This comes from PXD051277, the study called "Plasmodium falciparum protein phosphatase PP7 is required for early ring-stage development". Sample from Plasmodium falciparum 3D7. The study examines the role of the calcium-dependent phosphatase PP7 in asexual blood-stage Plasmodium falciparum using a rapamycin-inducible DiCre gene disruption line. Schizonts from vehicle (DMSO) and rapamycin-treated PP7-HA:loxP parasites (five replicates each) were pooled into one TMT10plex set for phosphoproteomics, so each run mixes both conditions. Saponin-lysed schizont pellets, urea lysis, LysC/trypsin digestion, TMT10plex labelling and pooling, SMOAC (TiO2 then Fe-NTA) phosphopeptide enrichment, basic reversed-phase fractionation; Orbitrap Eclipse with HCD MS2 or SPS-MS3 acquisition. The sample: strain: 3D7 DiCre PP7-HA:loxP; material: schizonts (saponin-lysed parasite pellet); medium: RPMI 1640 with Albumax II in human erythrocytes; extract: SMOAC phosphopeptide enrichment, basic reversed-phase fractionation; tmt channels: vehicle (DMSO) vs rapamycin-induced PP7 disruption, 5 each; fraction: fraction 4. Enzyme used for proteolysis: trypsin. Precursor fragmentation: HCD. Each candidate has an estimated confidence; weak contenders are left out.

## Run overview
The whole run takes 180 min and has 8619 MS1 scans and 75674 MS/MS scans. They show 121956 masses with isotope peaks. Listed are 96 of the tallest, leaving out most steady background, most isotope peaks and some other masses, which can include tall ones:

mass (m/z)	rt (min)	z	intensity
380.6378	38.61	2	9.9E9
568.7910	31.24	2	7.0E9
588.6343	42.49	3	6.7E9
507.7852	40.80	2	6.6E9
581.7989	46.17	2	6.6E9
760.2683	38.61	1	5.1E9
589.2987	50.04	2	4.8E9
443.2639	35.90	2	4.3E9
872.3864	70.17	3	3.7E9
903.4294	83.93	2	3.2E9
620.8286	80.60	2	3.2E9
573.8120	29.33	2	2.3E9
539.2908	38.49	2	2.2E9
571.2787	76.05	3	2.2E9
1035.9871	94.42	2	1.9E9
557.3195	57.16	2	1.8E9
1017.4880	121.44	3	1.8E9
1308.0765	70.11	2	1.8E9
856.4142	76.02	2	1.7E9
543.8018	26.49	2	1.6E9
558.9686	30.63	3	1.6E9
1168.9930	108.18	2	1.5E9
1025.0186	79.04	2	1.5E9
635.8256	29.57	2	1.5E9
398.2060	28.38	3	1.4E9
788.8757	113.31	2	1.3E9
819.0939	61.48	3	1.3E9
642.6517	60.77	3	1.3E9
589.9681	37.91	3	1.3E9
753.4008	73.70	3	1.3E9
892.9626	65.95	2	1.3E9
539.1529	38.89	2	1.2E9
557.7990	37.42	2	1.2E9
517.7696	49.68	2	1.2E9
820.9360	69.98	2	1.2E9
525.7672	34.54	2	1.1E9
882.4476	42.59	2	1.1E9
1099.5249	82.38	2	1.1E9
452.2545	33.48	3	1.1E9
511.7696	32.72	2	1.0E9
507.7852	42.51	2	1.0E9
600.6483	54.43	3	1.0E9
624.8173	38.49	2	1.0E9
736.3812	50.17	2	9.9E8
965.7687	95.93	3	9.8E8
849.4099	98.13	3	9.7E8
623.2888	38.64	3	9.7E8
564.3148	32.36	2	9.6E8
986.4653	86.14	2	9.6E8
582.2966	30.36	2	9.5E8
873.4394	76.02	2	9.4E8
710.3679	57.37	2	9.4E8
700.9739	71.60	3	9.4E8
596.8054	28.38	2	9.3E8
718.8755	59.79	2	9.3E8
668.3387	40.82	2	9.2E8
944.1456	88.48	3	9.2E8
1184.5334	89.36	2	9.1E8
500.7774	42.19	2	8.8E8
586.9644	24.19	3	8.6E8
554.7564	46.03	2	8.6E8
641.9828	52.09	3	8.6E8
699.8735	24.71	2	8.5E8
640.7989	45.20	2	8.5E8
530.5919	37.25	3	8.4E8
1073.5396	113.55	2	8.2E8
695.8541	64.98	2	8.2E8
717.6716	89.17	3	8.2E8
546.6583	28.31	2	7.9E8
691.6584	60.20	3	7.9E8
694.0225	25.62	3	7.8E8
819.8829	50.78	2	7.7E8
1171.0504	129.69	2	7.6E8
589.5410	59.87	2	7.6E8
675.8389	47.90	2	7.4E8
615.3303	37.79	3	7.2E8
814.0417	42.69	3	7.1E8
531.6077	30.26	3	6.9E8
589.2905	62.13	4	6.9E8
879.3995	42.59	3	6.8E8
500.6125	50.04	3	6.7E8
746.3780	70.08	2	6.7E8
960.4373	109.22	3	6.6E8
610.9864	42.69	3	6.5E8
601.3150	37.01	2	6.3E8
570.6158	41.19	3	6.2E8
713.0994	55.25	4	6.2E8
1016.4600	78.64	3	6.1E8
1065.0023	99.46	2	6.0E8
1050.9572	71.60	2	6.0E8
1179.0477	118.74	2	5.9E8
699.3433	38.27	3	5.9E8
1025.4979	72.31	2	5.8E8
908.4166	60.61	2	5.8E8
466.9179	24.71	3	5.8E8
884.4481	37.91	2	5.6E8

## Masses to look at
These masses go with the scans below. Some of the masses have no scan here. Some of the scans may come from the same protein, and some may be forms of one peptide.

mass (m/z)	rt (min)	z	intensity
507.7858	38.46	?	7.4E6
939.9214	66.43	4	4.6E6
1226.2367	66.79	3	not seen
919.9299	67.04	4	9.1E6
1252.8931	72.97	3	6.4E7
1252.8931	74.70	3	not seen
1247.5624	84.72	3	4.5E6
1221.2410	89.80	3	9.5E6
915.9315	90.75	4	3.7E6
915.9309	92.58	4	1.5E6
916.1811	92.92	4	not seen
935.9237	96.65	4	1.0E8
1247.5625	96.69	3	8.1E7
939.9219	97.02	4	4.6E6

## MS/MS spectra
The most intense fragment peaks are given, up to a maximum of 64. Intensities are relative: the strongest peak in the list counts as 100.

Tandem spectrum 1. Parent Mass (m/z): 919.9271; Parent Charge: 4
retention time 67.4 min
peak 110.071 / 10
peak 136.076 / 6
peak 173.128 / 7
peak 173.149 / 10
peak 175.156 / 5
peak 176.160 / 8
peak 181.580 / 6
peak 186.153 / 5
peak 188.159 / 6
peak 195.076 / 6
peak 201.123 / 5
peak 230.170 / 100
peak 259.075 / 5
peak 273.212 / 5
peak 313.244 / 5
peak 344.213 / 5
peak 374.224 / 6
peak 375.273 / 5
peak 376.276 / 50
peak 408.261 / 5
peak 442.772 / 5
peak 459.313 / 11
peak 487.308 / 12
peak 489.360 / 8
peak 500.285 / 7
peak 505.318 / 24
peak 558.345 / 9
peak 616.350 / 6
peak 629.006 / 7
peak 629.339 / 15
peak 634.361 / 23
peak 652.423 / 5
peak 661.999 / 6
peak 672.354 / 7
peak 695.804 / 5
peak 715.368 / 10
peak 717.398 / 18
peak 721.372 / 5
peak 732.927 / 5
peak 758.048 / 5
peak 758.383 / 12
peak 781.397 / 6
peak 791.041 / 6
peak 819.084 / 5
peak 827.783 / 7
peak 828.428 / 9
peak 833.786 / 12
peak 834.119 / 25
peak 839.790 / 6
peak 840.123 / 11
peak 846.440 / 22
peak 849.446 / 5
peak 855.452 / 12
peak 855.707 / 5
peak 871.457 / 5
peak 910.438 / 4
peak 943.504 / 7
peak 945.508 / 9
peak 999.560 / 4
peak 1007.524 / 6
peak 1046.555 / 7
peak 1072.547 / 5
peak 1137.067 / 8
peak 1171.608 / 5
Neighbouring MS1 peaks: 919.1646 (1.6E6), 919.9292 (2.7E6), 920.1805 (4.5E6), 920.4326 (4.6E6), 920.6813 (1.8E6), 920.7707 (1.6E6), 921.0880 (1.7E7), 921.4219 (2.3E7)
Suggested sequence: [TMT6plex]-NK[TMT6plex]NS[Phospho]DK[TMT6plex]S[Phospho]ETNDEEEVTVEM[Oxidation]EEK[TMT6plex], probability 0.50; else [TMT6plex]-NK[TMT6plex]NS[Phospho]DK[TMT6plex]SET[Phospho]NDEEEVTVEM[Oxidation]EEK[TMT6plex], probability 0.25; else [TMT6plex]-NK[TMT6plex]NS[Phospho]DK[TMT6plex]SETNDEEEVT[Phospho]VEM[Oxidation]EEK[TMT6plex], probability 0.15
The doubt is over which residue is modified.
Protein: Uncharacterized protein (PF3D7_0822900, Q8IB63)
Annotation under the best match: tag ion (230.170); b1 (344.213); y1 (376.276); b3^2 (408.261); b4-H3PO4^2 (442.772); y2-H2O (487.308); b5-H3PO4^2 (500.285); y2 (505.318); y3-H2O (616.350); y3 (634.361); y4-CH4SO (717.398); y4 (781.397); y5-CH4SO (846.440); y5 (910.438); y6-CH4SO (945.508); b5-H3PO4 (999.560); y7-CH4SO (1046.555)

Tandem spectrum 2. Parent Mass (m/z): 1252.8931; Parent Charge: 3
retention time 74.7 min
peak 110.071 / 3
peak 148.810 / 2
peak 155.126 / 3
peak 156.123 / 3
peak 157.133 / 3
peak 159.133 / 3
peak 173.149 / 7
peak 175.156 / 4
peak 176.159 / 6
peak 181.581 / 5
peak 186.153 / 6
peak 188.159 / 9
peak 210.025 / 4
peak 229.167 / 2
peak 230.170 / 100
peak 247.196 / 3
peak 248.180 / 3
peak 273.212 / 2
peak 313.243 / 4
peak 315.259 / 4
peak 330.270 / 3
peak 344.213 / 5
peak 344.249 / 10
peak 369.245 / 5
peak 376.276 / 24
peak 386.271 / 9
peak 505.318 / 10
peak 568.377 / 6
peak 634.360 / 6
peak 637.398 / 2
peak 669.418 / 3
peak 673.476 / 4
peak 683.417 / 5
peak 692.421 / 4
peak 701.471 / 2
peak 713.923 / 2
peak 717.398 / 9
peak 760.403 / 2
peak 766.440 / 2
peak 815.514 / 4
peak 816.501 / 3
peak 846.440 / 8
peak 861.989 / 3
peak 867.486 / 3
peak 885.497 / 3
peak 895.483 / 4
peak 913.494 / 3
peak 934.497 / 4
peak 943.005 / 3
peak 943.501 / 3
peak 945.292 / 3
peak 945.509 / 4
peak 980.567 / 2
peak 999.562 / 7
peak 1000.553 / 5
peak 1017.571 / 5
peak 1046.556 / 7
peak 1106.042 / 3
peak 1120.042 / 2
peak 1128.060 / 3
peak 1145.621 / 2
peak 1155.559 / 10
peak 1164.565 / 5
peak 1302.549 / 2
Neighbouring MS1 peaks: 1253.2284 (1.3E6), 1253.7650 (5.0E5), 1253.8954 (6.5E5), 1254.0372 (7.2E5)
Suggested sequence: [TMT6plex]-NK[TMT6plex]NSDK[TMT6plex]S[Phospho]ET[Phospho]NDEEEVT[Phospho]VEM[Oxidation]EEK[TMT6plex], probability 0.45; else [TMT6plex]-NK[TMT6plex]NS[Phospho]DK[TMT6plex]S[Phospho]ETNDEEEVT[Phospho]VEM[Oxidation]EEK[TMT6plex], probability 0.15; else [TMT6plex]-NK[TMT6plex]NS[Phospho]DK[TMT6plex]S[Phospho]ET[Phospho]NDEEEVTVEM[Oxidation]EEK[TMT6plex], probability 0.10; else [TMT6plex]-NK[TMT6plex]NS[Phospho]DK[TMT6plex]SET[Phospho]NDEEEVT[Phospho]VEM[Oxidation]EEK[TMT6plex], probability 0.05
The doubt is over which residue is modified.
Protein: Uncharacterized protein (PF3D7_0822900, Q8IB63), if the peptide is right
Annotation under the best match: tag ion (230.170); b1 (344.213); y1 (376.276); y2 (505.318); y3 (634.360); a2 (673.476); b2 (701.471); y4-CH4SO (717.398); b3 (815.514); y5-CH4SO (846.440); y6-CH4SO (945.509); b5-H2O (999.562); b5-NH3 (1000.553); b5 (1017.571)

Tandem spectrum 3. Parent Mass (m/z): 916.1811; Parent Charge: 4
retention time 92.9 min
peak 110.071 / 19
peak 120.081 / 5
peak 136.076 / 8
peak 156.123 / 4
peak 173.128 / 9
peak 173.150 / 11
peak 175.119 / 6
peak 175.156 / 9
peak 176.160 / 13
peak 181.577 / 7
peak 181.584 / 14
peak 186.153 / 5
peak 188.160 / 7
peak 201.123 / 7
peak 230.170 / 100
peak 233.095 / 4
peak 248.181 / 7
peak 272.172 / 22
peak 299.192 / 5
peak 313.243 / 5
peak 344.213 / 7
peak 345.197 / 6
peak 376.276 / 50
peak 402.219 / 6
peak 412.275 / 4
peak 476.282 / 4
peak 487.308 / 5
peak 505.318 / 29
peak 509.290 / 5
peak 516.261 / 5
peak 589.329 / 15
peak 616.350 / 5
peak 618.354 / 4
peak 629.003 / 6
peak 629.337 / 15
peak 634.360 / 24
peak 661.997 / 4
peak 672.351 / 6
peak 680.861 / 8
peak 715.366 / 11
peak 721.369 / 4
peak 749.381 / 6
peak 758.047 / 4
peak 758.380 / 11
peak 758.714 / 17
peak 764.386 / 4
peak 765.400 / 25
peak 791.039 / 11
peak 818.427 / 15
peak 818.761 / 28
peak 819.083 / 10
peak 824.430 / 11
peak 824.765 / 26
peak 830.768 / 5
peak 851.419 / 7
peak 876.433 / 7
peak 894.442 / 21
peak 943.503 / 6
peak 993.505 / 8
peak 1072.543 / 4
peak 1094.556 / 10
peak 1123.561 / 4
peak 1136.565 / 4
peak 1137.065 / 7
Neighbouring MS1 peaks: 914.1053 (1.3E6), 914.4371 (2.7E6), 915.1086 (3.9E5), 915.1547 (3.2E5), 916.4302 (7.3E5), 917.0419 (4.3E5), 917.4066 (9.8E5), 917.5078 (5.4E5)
Suggested sequence: [TMT6plex]-NK[TMT6plex]NSDK[TMT6plex]S[Phospho]ET[Phospho]NDEEEVTVEMEEK[TMT6plex] isolated at M+1, probability 0.50; else [TMT6plex]-NK[TMT6plex]NS[Phospho]DK[TMT6plex]S[Phospho]ETNDEEEVTVEMEEK[TMT6plex] isolated at M+1, probability 0.20; else [TMT6plex]-NK[TMT6plex]NS[Phospho]DK[TMT6plex]SET[Phospho]NDEEEVTVEMEEK[TMT6plex] isolated at M+1, probability 0.10
The doubt is over which residue is modified.
Protein: Uncharacterized protein (PF3D7_0822900, Q8IB63)
Annotation under the best match: tag ion (230.170); b1 (344.213); y1 (376.276); y2-H2O (487.308); y2 (505.318); b5^2 (509.290); y3-H2O (616.350); y3 (634.360); y4 (765.400); y5-H2O (876.433); y5 (894.442); y6 (993.505); y7 (1094.556)

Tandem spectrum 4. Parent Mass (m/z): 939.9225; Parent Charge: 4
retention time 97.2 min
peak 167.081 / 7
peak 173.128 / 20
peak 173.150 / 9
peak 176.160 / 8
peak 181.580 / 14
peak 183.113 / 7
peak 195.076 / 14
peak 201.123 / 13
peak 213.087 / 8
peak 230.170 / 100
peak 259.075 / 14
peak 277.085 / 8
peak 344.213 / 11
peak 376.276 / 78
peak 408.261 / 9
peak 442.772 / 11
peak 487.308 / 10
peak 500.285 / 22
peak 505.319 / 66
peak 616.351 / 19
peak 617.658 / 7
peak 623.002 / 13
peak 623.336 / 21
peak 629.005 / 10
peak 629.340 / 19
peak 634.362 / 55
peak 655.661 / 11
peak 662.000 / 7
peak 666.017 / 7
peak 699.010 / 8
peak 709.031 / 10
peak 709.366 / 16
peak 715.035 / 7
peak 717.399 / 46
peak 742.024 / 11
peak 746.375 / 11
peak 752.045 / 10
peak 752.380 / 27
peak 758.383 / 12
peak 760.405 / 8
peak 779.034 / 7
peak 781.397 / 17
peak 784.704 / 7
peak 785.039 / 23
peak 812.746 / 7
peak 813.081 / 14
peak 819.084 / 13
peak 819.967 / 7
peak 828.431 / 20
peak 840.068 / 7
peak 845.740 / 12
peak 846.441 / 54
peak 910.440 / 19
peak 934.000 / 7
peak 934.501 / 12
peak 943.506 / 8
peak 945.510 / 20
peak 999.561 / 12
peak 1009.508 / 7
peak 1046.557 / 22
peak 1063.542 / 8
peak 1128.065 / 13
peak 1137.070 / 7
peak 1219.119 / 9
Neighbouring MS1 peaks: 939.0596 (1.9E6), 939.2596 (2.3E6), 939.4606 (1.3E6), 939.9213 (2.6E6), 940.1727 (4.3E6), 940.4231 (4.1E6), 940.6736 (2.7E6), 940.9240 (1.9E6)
Suggested sequence: [TMT6plex]-NK[TMT6plex]NS[Phospho]DK[TMT6plex]S[Phospho]ET[Phospho]NDEEEVTVEM[Oxidation]EEK[TMT6plex], probability 0.50; else [TMT6plex]-NK[TMT6plex]NS[Phospho]DK[TMT6plex]S[Phospho]ETNDEEEVT[Phospho]VEM[Oxidation]EEK[TMT6plex], probability 0.20; else [TMT6plex]-NK[TMT6plex]NS[Phospho]DK[TMT6plex]SET[Phospho]NDEEEVT[Phospho]VEM[Oxidation]EEK[TMT6plex], probability 0.15
The doubt is over which residue is modified.
Protein: Uncharacterized protein (PF3D7_0822900, Q8IB63)
Annotation under the best match: tag ion (230.170); b1 (344.213); y1 (376.276); b3^2 (408.261); b4-H3PO4^2 (442.772); y2-H2O (487.308); b5-H3PO4^2 (500.285); y2 (505.319); y3-H2O (616.351); y3 (634.362); y4-CH4SO (717.399); y4 (781.397); y5-CH4SO (846.441); y5 (910.440); y6-CH4SO (945.510); b5-H3PO4 (999.561); y6 (1009.508); y7-CH4SO (1046.557)

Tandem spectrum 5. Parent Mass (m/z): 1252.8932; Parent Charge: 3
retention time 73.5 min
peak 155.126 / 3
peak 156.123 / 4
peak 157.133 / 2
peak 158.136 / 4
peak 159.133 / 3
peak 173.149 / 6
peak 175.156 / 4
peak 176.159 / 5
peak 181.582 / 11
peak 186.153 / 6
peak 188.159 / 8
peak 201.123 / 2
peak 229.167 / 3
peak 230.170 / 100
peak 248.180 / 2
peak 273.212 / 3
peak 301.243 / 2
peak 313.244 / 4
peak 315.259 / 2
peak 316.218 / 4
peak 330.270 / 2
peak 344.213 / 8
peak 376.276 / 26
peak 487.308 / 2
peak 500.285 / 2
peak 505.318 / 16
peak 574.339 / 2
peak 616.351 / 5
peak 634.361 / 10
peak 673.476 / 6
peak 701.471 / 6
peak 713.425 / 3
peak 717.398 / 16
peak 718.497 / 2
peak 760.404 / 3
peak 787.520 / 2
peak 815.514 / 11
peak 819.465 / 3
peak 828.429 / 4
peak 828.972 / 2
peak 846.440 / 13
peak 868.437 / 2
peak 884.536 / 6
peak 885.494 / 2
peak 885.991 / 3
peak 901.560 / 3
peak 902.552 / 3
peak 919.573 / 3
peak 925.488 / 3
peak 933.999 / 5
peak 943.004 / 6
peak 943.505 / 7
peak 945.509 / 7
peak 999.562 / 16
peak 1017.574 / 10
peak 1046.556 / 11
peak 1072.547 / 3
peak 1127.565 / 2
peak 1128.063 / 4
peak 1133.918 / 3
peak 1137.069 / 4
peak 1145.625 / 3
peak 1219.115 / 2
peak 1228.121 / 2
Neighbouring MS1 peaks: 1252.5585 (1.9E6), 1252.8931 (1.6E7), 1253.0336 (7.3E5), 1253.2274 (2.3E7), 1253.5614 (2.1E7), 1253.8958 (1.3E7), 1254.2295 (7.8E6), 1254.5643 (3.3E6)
Suggested sequence: [TMT6plex]-NK[TMT6plex]NSDK[TMT6plex]S[Phospho]ET[Phospho]NDEEEVT[Phospho]VEM[Oxidation]EEK[TMT6plex], probability 0.35; else [TMT6plex]-NK[TMT6plex]NS[Phospho]DK[TMT6plex]S[Phospho]ETNDEEEVT[Phospho]VEM[Oxidation]EEK[TMT6plex], probability 0.20; else [TMT6plex]-NK[TMT6plex]NS[Phospho]DK[TMT6plex]S[Phospho]ET[Phospho]NDEEEVTVEM[Oxidation]EEK[TMT6plex], probability 0.15; else [TMT6plex]-NK[TMT6plex]NS[Phospho]DK[TMT6plex]SET[Phospho]NDEEEVT[Phospho]VEM[Oxidation]EEK[TMT6plex], probability 0.10
The doubt is over which residue is modified.
Protein: Uncharacterized protein (PF3D7_0822900, Q8IB63), if the peptide is right
Annotation under the best match: tag ion (230.170); a1 (316.218); b1 (344.213); y1 (376.276); y2-H2O (487.308); b5-H2O^2 (500.285); y2 (505.318); y3-H2O (616.351); y3 (634.361); a2 (673.476); b2 (701.471); y4-CH4SO (717.398); a3 (787.520); b3 (815.514); y5-CH4SO (846.440); b4-H2O (884.536); b4 (902.552); y6-CH4SO (945.509); b5-H2O (999.562); b5 (1017.574)

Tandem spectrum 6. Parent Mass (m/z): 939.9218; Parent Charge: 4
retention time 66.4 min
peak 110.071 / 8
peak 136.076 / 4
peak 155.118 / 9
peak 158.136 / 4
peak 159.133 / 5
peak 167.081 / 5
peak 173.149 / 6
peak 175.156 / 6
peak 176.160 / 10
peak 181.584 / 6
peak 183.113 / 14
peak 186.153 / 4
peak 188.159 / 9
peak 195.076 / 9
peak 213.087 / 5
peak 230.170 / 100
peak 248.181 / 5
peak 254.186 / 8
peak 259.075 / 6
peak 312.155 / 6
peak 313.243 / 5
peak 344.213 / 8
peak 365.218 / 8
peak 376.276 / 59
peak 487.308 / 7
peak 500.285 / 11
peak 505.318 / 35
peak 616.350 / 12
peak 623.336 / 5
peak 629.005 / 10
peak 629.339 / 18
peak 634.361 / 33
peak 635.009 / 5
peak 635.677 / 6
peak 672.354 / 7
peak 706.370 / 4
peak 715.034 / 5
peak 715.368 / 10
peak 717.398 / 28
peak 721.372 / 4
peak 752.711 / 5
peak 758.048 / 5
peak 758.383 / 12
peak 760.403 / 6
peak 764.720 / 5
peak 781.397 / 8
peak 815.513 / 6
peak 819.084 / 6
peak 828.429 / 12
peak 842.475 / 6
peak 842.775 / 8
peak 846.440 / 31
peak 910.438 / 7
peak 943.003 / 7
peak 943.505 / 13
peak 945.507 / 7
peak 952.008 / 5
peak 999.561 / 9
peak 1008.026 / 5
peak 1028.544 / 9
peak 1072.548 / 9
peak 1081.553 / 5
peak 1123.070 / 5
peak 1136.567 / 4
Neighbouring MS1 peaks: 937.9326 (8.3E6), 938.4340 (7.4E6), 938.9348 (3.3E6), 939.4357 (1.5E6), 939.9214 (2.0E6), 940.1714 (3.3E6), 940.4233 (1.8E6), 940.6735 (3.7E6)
Suggested sequence: [TMT6plex]-NK[TMT6plex]NS[Phospho]DK[TMT6plex]S[Phospho]ET[Phospho]NDEEEVTVEM[Oxidation]EEK[TMT6plex], probability 0.45; else [TMT6plex]-NK[TMT6plex]NS[Phospho]DK[TMT6plex]S[Phospho]ETNDEEEVT[Phospho]VEM[Oxidation]EEK[TMT6plex], probability 0.25; else [TMT6plex]-NK[TMT6plex]NS[Phospho]DK[TMT6plex]SET[Phospho]NDEEEVT[Phospho]VEM[Oxidation]EEK[TMT6plex], probability 0.15
The doubt is over which residue is modified.
Protein: Uncharacterized protein (PF3D7_0822900, Q8IB63)
Annotation under the best match: tag ion (230.170); b1 (344.213); y1 (376.276); y2-H2O (487.308); b5-H3PO4^2 (500.285); y2 (505.318); y3-H2O (616.350); y3 (634.361); y4-CH4SO (717.398); y4 (781.397); b3 (815.513); y5-CH4SO (846.440); y5 (910.438); y6-CH4SO (945.507); b5-H3PO4 (999.561)

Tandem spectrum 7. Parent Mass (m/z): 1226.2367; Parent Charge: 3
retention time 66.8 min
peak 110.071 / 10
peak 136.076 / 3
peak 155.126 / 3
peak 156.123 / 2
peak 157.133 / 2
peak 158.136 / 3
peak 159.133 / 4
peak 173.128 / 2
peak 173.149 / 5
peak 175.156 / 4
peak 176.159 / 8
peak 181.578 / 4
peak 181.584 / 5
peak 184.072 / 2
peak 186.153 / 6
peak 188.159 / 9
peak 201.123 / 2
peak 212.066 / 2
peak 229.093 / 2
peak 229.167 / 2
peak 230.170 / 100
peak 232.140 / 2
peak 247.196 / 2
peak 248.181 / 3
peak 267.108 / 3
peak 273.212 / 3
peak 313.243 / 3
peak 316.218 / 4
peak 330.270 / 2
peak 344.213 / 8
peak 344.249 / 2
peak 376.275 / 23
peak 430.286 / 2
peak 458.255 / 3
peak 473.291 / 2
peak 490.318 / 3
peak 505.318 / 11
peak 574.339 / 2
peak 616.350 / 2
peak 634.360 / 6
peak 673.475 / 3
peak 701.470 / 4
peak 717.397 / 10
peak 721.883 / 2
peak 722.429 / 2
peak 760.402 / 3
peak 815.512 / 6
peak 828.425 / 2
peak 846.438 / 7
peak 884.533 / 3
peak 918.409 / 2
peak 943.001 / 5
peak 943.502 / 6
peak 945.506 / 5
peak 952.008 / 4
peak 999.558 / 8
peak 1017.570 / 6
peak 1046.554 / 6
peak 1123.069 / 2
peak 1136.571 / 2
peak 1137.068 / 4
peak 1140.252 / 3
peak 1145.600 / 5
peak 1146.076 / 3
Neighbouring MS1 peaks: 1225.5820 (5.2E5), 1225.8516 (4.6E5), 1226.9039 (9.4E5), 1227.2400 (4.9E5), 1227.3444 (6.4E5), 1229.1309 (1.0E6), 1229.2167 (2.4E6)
Suggested sequence: [TMT6plex]-NK[TMT6plex]NSDK[TMT6plex]S[Phospho]ETNDEEEVT[Phospho]VEM[Oxidation]EEK[TMT6plex], probability 0.60; else [TMT6plex]-NK[TMT6plex]NS[Phospho]DK[TMT6plex]SETNDEEEVT[Phospho]VEM[Oxidation]EEK[TMT6plex], probability 0.20; else [TMT6plex]-NK[TMT6plex]NSDK[TMT6plex]SET[Phospho]NDEEEVT[Phospho]VEM[Oxidation]EEK[TMT6plex], probability 0.05
The doubt is over which residue is modified.
Protein: Uncharacterized protein (PF3D7_0822900, Q8IB63)
Annotation under the best match: tag ion (230.170); a1 (316.218); b1 (344.213); y1 (376.275); y2 (505.318); y3-H2O (616.350); y3 (634.360); a2 (673.475); b2 (701.470); y4-CH4SO (717.397); b7-H3PO4^2 (722.429); b3 (815.512); y5-CH4SO (846.438); b4-H2O (884.533); y6-CH4SO (945.506); b11-H3PO4^2 (952.008); b5-H2O (999.558); b5 (1017.570)

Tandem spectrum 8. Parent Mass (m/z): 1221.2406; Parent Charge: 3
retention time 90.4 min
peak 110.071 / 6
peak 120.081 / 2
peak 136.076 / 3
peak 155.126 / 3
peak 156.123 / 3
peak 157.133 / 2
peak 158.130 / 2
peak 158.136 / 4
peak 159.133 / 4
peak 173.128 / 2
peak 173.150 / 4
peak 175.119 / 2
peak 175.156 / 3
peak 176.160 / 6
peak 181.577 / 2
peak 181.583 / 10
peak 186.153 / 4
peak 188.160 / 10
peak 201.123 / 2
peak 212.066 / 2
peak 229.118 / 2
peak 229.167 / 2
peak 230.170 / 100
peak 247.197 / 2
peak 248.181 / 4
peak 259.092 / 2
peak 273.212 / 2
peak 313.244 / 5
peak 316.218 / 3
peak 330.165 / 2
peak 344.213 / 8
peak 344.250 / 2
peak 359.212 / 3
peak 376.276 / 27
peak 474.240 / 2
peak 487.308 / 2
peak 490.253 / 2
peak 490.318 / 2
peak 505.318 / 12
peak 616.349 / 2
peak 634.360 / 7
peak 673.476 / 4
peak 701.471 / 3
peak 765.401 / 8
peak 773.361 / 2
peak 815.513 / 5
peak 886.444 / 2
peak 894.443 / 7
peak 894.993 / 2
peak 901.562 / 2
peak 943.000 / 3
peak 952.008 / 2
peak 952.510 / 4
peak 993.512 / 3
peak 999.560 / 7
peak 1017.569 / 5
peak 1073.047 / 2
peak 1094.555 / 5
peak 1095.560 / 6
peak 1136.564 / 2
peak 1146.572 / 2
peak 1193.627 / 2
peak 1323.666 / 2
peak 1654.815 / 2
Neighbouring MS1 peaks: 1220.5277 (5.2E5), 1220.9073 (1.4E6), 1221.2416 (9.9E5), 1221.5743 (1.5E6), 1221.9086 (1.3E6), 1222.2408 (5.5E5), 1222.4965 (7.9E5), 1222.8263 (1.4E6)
Suggested sequence: [TMT6plex]-NK[TMT6plex]NSDK[TMT6plex]S[Phospho]ET[Phospho]NDEEEVTVEMEEK[TMT6plex] isolated at M+1, probability 0.60; else [TMT6plex]-NK[TMT6plex]NS[Phospho]DK[TMT6plex]S[Phospho]ETNDEEEVTVEMEEK[TMT6plex] isolated at M+1, probability 0.20; else [TMT6plex]-NK[TMT6plex]NS[Phospho]DK[TMT6plex]SET[Phospho]NDEEEVTVEMEEK[TMT6plex] isolated at M+1, probability 0.10
The doubt is over which residue is modified.
Protein: Uncharacterized protein (PF3D7_0822900, Q8IB63)
Annotation under the best match: tag ion (230.170); a1 (316.218); internal EVT (330.165); b1 (344.213); y1 (376.276); y2-H2O (487.308); y2 (505.318); y3-H2O (616.349); y3 (634.360); a2 (673.476); b2 (701.471); y4 (765.401); b3 (815.513); y5 (894.443); y6 (993.512); b5-H2O (999.560); b5 (1017.569); y7 (1094.555); y7 iso1 (1095.560); y8 (1193.627)

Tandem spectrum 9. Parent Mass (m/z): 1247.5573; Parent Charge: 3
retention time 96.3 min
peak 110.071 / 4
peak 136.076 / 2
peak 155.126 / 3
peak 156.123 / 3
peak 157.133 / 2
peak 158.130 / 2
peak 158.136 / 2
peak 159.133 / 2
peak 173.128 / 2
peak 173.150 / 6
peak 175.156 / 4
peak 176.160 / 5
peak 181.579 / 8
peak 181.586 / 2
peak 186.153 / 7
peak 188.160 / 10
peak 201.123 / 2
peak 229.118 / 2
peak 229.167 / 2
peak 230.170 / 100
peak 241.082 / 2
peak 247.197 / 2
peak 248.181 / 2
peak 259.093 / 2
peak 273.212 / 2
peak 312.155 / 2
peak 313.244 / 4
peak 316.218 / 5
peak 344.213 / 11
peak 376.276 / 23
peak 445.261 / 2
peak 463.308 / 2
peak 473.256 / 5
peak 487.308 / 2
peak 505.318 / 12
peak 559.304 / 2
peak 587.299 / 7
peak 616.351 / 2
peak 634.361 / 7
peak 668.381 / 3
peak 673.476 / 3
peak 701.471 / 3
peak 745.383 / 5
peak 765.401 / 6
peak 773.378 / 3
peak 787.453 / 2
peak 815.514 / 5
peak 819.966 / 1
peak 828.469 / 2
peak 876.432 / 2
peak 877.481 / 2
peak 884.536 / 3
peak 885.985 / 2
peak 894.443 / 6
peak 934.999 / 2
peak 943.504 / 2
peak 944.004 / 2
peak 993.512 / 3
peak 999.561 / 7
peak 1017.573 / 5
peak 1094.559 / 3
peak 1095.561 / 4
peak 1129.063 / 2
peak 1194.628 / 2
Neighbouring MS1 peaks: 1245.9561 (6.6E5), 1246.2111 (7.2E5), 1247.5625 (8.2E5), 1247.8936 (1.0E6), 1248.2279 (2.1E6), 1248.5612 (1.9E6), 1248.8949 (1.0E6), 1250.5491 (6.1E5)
Suggested sequence: [TMT6plex]-NK[TMT6plex]NS[Phospho]DK[TMT6plex]S[Phospho]ET[Phospho]NDEEEVTVEMEEK[TMT6plex], probability 0.85; else [TMT6plex]-NK[TMT6plex]NSDK[TMT6plex]S[Phospho]ET[Phospho]NDEEEVT[Phospho]VEMEEK[TMT6plex], probability 0.05
The doubt is over which residue is modified.
Protein: Uncharacterized protein (PF3D7_0822900, Q8IB63)
Annotation under the best match: tag ion (230.170); a1 (316.218); b1 (344.213); y1 (376.276); y2-H2O (487.308); y2 (505.318); y3-H2O (616.351); y3 (634.361); a2 (673.476); b2 (701.471); y4 (765.401); b3 (815.514); y5-H2O (876.432); b4-H3PO4 (884.536); y5 (894.443); y6 (993.512); b5-H3PO4 (999.561); y7 (1094.559); y7 iso1 (1095.561)

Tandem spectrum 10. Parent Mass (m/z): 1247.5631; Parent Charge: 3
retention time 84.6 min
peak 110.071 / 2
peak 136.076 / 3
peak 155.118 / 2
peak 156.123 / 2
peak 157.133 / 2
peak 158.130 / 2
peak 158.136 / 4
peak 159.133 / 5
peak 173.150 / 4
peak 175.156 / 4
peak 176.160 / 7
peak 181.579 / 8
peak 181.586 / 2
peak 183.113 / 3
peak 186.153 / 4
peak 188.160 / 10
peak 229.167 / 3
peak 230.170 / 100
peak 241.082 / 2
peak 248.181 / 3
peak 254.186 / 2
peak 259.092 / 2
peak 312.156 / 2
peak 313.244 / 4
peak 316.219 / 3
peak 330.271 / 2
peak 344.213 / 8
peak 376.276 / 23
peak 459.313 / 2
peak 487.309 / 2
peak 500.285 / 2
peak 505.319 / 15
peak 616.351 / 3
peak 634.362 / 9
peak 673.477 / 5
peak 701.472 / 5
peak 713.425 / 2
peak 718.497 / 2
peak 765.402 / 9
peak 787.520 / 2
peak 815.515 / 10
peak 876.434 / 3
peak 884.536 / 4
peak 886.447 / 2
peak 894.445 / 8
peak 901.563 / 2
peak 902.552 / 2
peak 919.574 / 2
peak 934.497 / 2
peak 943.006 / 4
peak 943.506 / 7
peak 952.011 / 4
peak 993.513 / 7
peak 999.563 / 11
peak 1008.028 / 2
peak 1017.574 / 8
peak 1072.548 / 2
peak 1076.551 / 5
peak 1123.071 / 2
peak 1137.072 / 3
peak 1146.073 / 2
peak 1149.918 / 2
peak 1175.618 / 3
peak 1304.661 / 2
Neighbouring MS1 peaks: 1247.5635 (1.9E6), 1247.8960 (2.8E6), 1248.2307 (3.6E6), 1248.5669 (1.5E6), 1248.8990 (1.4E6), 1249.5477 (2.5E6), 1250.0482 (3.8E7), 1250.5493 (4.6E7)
Suggested sequence: [TMT6plex]-NK[TMT6plex]NSDK[TMT6plex]S[Phospho]ET[Phospho]NDEEEVT[Phospho]VEMEEK[TMT6plex], probability 0.45; else [TMT6plex]-NK[TMT6plex]NS[Phospho]DK[TMT6plex]S[Phospho]ETNDEEEVT[Phospho]VEMEEK[TMT6plex], probability 0.20; else [TMT6plex]-NK[TMT6plex]NS[Phospho]DK[TMT6plex]SET[Phospho]NDEEEVT[Phospho]VEMEEK[TMT6plex], probability 0.10
The doubt is over which residue is modified.
Protein: Uncharacterized protein (PF3D7_0822900, Q8IB63), if the peptide is right
Annotation under the best match: tag ion (230.170); internal EE-H2O (241.082); internal EE (259.092); a1 (316.219); b1 (344.213); y1 (376.276); y2-H2O (487.309); b5-H2O^2 (500.285); y2 (505.319); y3-H2O (616.351); y3 (634.362); a2 (673.477); b2 (701.472); y4 (765.402); a3 (787.520); b3 (815.515); y5-H2O (876.434); b4-H2O (884.536); y5 (894.445); b4 (902.552); y6 (993.513); b5-H2O (999.563); b5 (1017.574); y7-H3PO4 (1076.551); y8-H3PO4 (1175.618); y9-H3PO4 (1304.661)

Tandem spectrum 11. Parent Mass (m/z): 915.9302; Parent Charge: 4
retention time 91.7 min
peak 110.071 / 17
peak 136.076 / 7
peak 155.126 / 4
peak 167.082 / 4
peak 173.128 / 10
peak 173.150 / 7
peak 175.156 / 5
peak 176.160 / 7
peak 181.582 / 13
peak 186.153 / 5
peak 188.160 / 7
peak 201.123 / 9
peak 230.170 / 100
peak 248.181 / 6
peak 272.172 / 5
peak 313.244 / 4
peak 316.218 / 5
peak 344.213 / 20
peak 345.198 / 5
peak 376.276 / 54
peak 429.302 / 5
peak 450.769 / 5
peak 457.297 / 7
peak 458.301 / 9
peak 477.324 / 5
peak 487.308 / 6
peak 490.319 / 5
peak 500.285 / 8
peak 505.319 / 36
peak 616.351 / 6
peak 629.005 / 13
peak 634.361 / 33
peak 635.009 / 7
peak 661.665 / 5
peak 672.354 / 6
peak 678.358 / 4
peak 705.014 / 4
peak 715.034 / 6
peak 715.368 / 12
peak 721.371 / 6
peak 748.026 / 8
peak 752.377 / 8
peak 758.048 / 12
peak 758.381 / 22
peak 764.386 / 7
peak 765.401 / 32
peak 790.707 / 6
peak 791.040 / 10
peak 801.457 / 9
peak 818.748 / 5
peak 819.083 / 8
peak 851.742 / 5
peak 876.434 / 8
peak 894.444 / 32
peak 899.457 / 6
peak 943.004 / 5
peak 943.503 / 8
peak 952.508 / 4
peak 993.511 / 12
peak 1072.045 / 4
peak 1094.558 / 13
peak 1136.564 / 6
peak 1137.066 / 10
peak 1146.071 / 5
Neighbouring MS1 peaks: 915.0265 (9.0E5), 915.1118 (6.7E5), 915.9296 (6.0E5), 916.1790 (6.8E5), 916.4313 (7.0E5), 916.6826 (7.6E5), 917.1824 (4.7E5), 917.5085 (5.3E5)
Relative to scan 9, this peptide measures about 79.96 Da lighter. Recurring here: scan 9's b1, y1, y2, y3, y4, y5, y6 and y7.
Suggested sequence: [TMT6plex]-NK[TMT6plex]NS[Phospho]DK[TMT6plex]S[Phospho]ETNDEEEVTVEMEEK[TMT6plex], probability 0.50; else [TMT6plex]-NK[TMT6plex]NS[Phospho]DK[TMT6plex]SET[Phospho]NDEEEVTVEMEEK[TMT6plex], probability 0.30; else [TMT6plex]-NK[TMT6plex]NSDK[TMT6plex]S[Phospho]ET[Phospho]NDEEEVTVEMEEK[TMT6plex], probability 0.05
The doubt is over which residue is modified.
Protein: Uncharacterized protein (PF3D7_0822900, Q8IB63)
Annotation under the best match: tag ion (230.170); a1 (316.218); b1 (344.213); y1 (376.276); y2-H2O (487.308); b5-H3PO4^2 (500.285); y2 (505.319); y3-H2O (616.351); y3 (634.361); y4 (765.401); y5-H2O (876.434); y5 (894.444); y6 (993.511); y7 (1094.558)

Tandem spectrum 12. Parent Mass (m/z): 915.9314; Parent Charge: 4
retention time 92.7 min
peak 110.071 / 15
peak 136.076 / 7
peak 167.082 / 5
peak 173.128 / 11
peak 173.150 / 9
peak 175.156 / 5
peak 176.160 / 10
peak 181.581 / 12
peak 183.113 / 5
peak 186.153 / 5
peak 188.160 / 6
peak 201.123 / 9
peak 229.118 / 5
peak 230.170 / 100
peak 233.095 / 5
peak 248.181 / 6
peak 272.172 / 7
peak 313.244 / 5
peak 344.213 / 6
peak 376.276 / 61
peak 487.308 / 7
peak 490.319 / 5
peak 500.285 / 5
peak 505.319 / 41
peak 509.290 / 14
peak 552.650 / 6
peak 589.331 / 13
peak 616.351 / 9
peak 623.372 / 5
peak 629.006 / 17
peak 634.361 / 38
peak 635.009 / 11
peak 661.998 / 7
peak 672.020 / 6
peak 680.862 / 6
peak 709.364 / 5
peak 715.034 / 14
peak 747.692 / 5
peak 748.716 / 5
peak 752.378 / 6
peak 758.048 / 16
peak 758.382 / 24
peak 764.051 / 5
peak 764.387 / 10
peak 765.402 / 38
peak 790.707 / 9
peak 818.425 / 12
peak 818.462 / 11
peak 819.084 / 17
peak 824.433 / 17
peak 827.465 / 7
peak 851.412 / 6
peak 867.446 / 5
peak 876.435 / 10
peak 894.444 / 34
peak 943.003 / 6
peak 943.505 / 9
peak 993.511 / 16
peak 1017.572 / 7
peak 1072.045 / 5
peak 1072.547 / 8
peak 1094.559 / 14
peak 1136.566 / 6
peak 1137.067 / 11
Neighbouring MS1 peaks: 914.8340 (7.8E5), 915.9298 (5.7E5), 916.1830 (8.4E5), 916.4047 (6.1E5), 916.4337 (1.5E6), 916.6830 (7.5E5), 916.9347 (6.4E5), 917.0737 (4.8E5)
Against scan 9, the neutral mass is about 79.95 Da lighter. Shared peaks include that scan's b1, y1, y2, y3, y4, y5, y6 and y7.
Suggested sequence: [TMT6plex]-NK[TMT6plex]NSDK[TMT6plex]S[Phospho]ET[Phospho]NDEEEVTVEMEEK[TMT6plex], probability 0.75; else [TMT6plex]-NK[TMT6plex]NS[Phospho]DK[TMT6plex]S[Phospho]ETNDEEEVTVEMEEK[TMT6plex], probability 0.10
The doubt is over which residue is modified.
Protein: Uncharacterized protein (PF3D7_0822900, Q8IB63), if the peptide is right
Annotation under the best match: tag ion (230.170); b1 (344.213); y1 (376.276); y2-H2O (487.308); b5-H2O^2 (500.285); y2 (505.319); b5^2 (509.290); y3-H2O (616.351); y3 (634.361); y4 (765.402); y5-H2O (876.435); y5 (894.444); y6 (993.511); b5 (1017.572); y7 (1094.559)

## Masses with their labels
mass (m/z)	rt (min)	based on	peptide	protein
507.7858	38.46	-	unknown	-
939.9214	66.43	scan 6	[TMT6plex]-NK[TMT6plex]NS[Phospho]DK[TMT6plex]S[Phospho]ET[Phospho]NDEEEVTVEM[Oxidation]EEK[TMT6plex] (site uncertain)	Uncharacterized protein (Q8IB63)
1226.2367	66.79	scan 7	[TMT6plex]-NK[TMT6plex]NSDK[TMT6plex]S[Phospho]ETNDEEEVT[Phospho]VEM[Oxidation]EEK[TMT6plex] (site uncertain)	Uncharacterized protein (Q8IB63)
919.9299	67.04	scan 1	[TMT6plex]-NK[TMT6plex]NS[Phospho]DK[TMT6plex]S[Phospho]ETNDEEEVTVEM[Oxidation]EEK[TMT6plex] (site uncertain)	Uncharacterized protein (Q8IB63)
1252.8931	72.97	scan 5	[TMT6plex]-NK[TMT6plex]NSDK[TMT6plex]S[Phospho]ET[Phospho]NDEEEVT[Phospho]VEM[Oxidation]EEK[TMT6plex] (only a guess)	Uncharacterized protein (Q8IB63), if the peptide is right
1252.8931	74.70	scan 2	[TMT6plex]-NK[TMT6plex]NSDK[TMT6plex]S[Phospho]ET[Phospho]NDEEEVT[Phospho]VEM[Oxidation]EEK[TMT6plex] (only a guess)	Uncharacterized protein (Q8IB63), if the peptide is right
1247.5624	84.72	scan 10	[TMT6plex]-NK[TMT6plex]NSDK[TMT6plex]S[Phospho]ET[Phospho]NDEEEVT[Phospho]VEMEEK[TMT6plex] (only a guess)	Uncharacterized protein (Q8IB63), if the peptide is right
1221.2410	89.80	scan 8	[TMT6plex]-NK[TMT6plex]NSDK[TMT6plex]S[Phospho]ET[Phospho]NDEEEVTVEMEEK[TMT6plex] isolated at M+1 (site uncertain)	Uncharacterized protein (Q8IB63)
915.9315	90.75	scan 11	[TMT6plex]-NK[TMT6plex]NS[Phospho]DK[TMT6plex]S[Phospho]ETNDEEEVTVEMEEK[TMT6plex] (site uncertain)	Uncharacterized protein (Q8IB63)
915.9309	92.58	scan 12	[TMT6plex]-NK[TMT6plex]NSDK[TMT6plex]S[Phospho]ET[Phospho]NDEEEVTVEMEEK[TMT6plex] (uncertain)	Uncharacterized protein (Q8IB63), if the peptide is right
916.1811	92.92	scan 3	[TMT6plex]-NK[TMT6plex]NSDK[TMT6plex]S[Phospho]ET[Phospho]NDEEEVTVEMEEK[TMT6plex] isolated at M+1 (site uncertain)	Uncharacterized protein (Q8IB63)
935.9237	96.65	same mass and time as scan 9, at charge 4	[TMT6plex]-NK[TMT6plex]NS[Phospho]DK[TMT6plex]S[Phospho]ET[Phospho]NDEEEVTVEMEEK[TMT6plex] (site uncertain)	Uncharacterized protein (Q8IB63)
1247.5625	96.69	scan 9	[TMT6plex]-NK[TMT6plex]NS[Phospho]DK[TMT6plex]S[Phospho]ET[Phospho]NDEEEVTVEMEEK[TMT6plex] (site uncertain)	Uncharacterized protein (Q8IB63)
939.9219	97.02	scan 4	[TMT6plex]-NK[TMT6plex]NS[Phospho]DK[TMT6plex]S[Phospho]ET[Phospho]NDEEEVTVEM[Oxidation]EEK[TMT6plex] (site uncertain)	Uncharacterized protein (Q8IB63)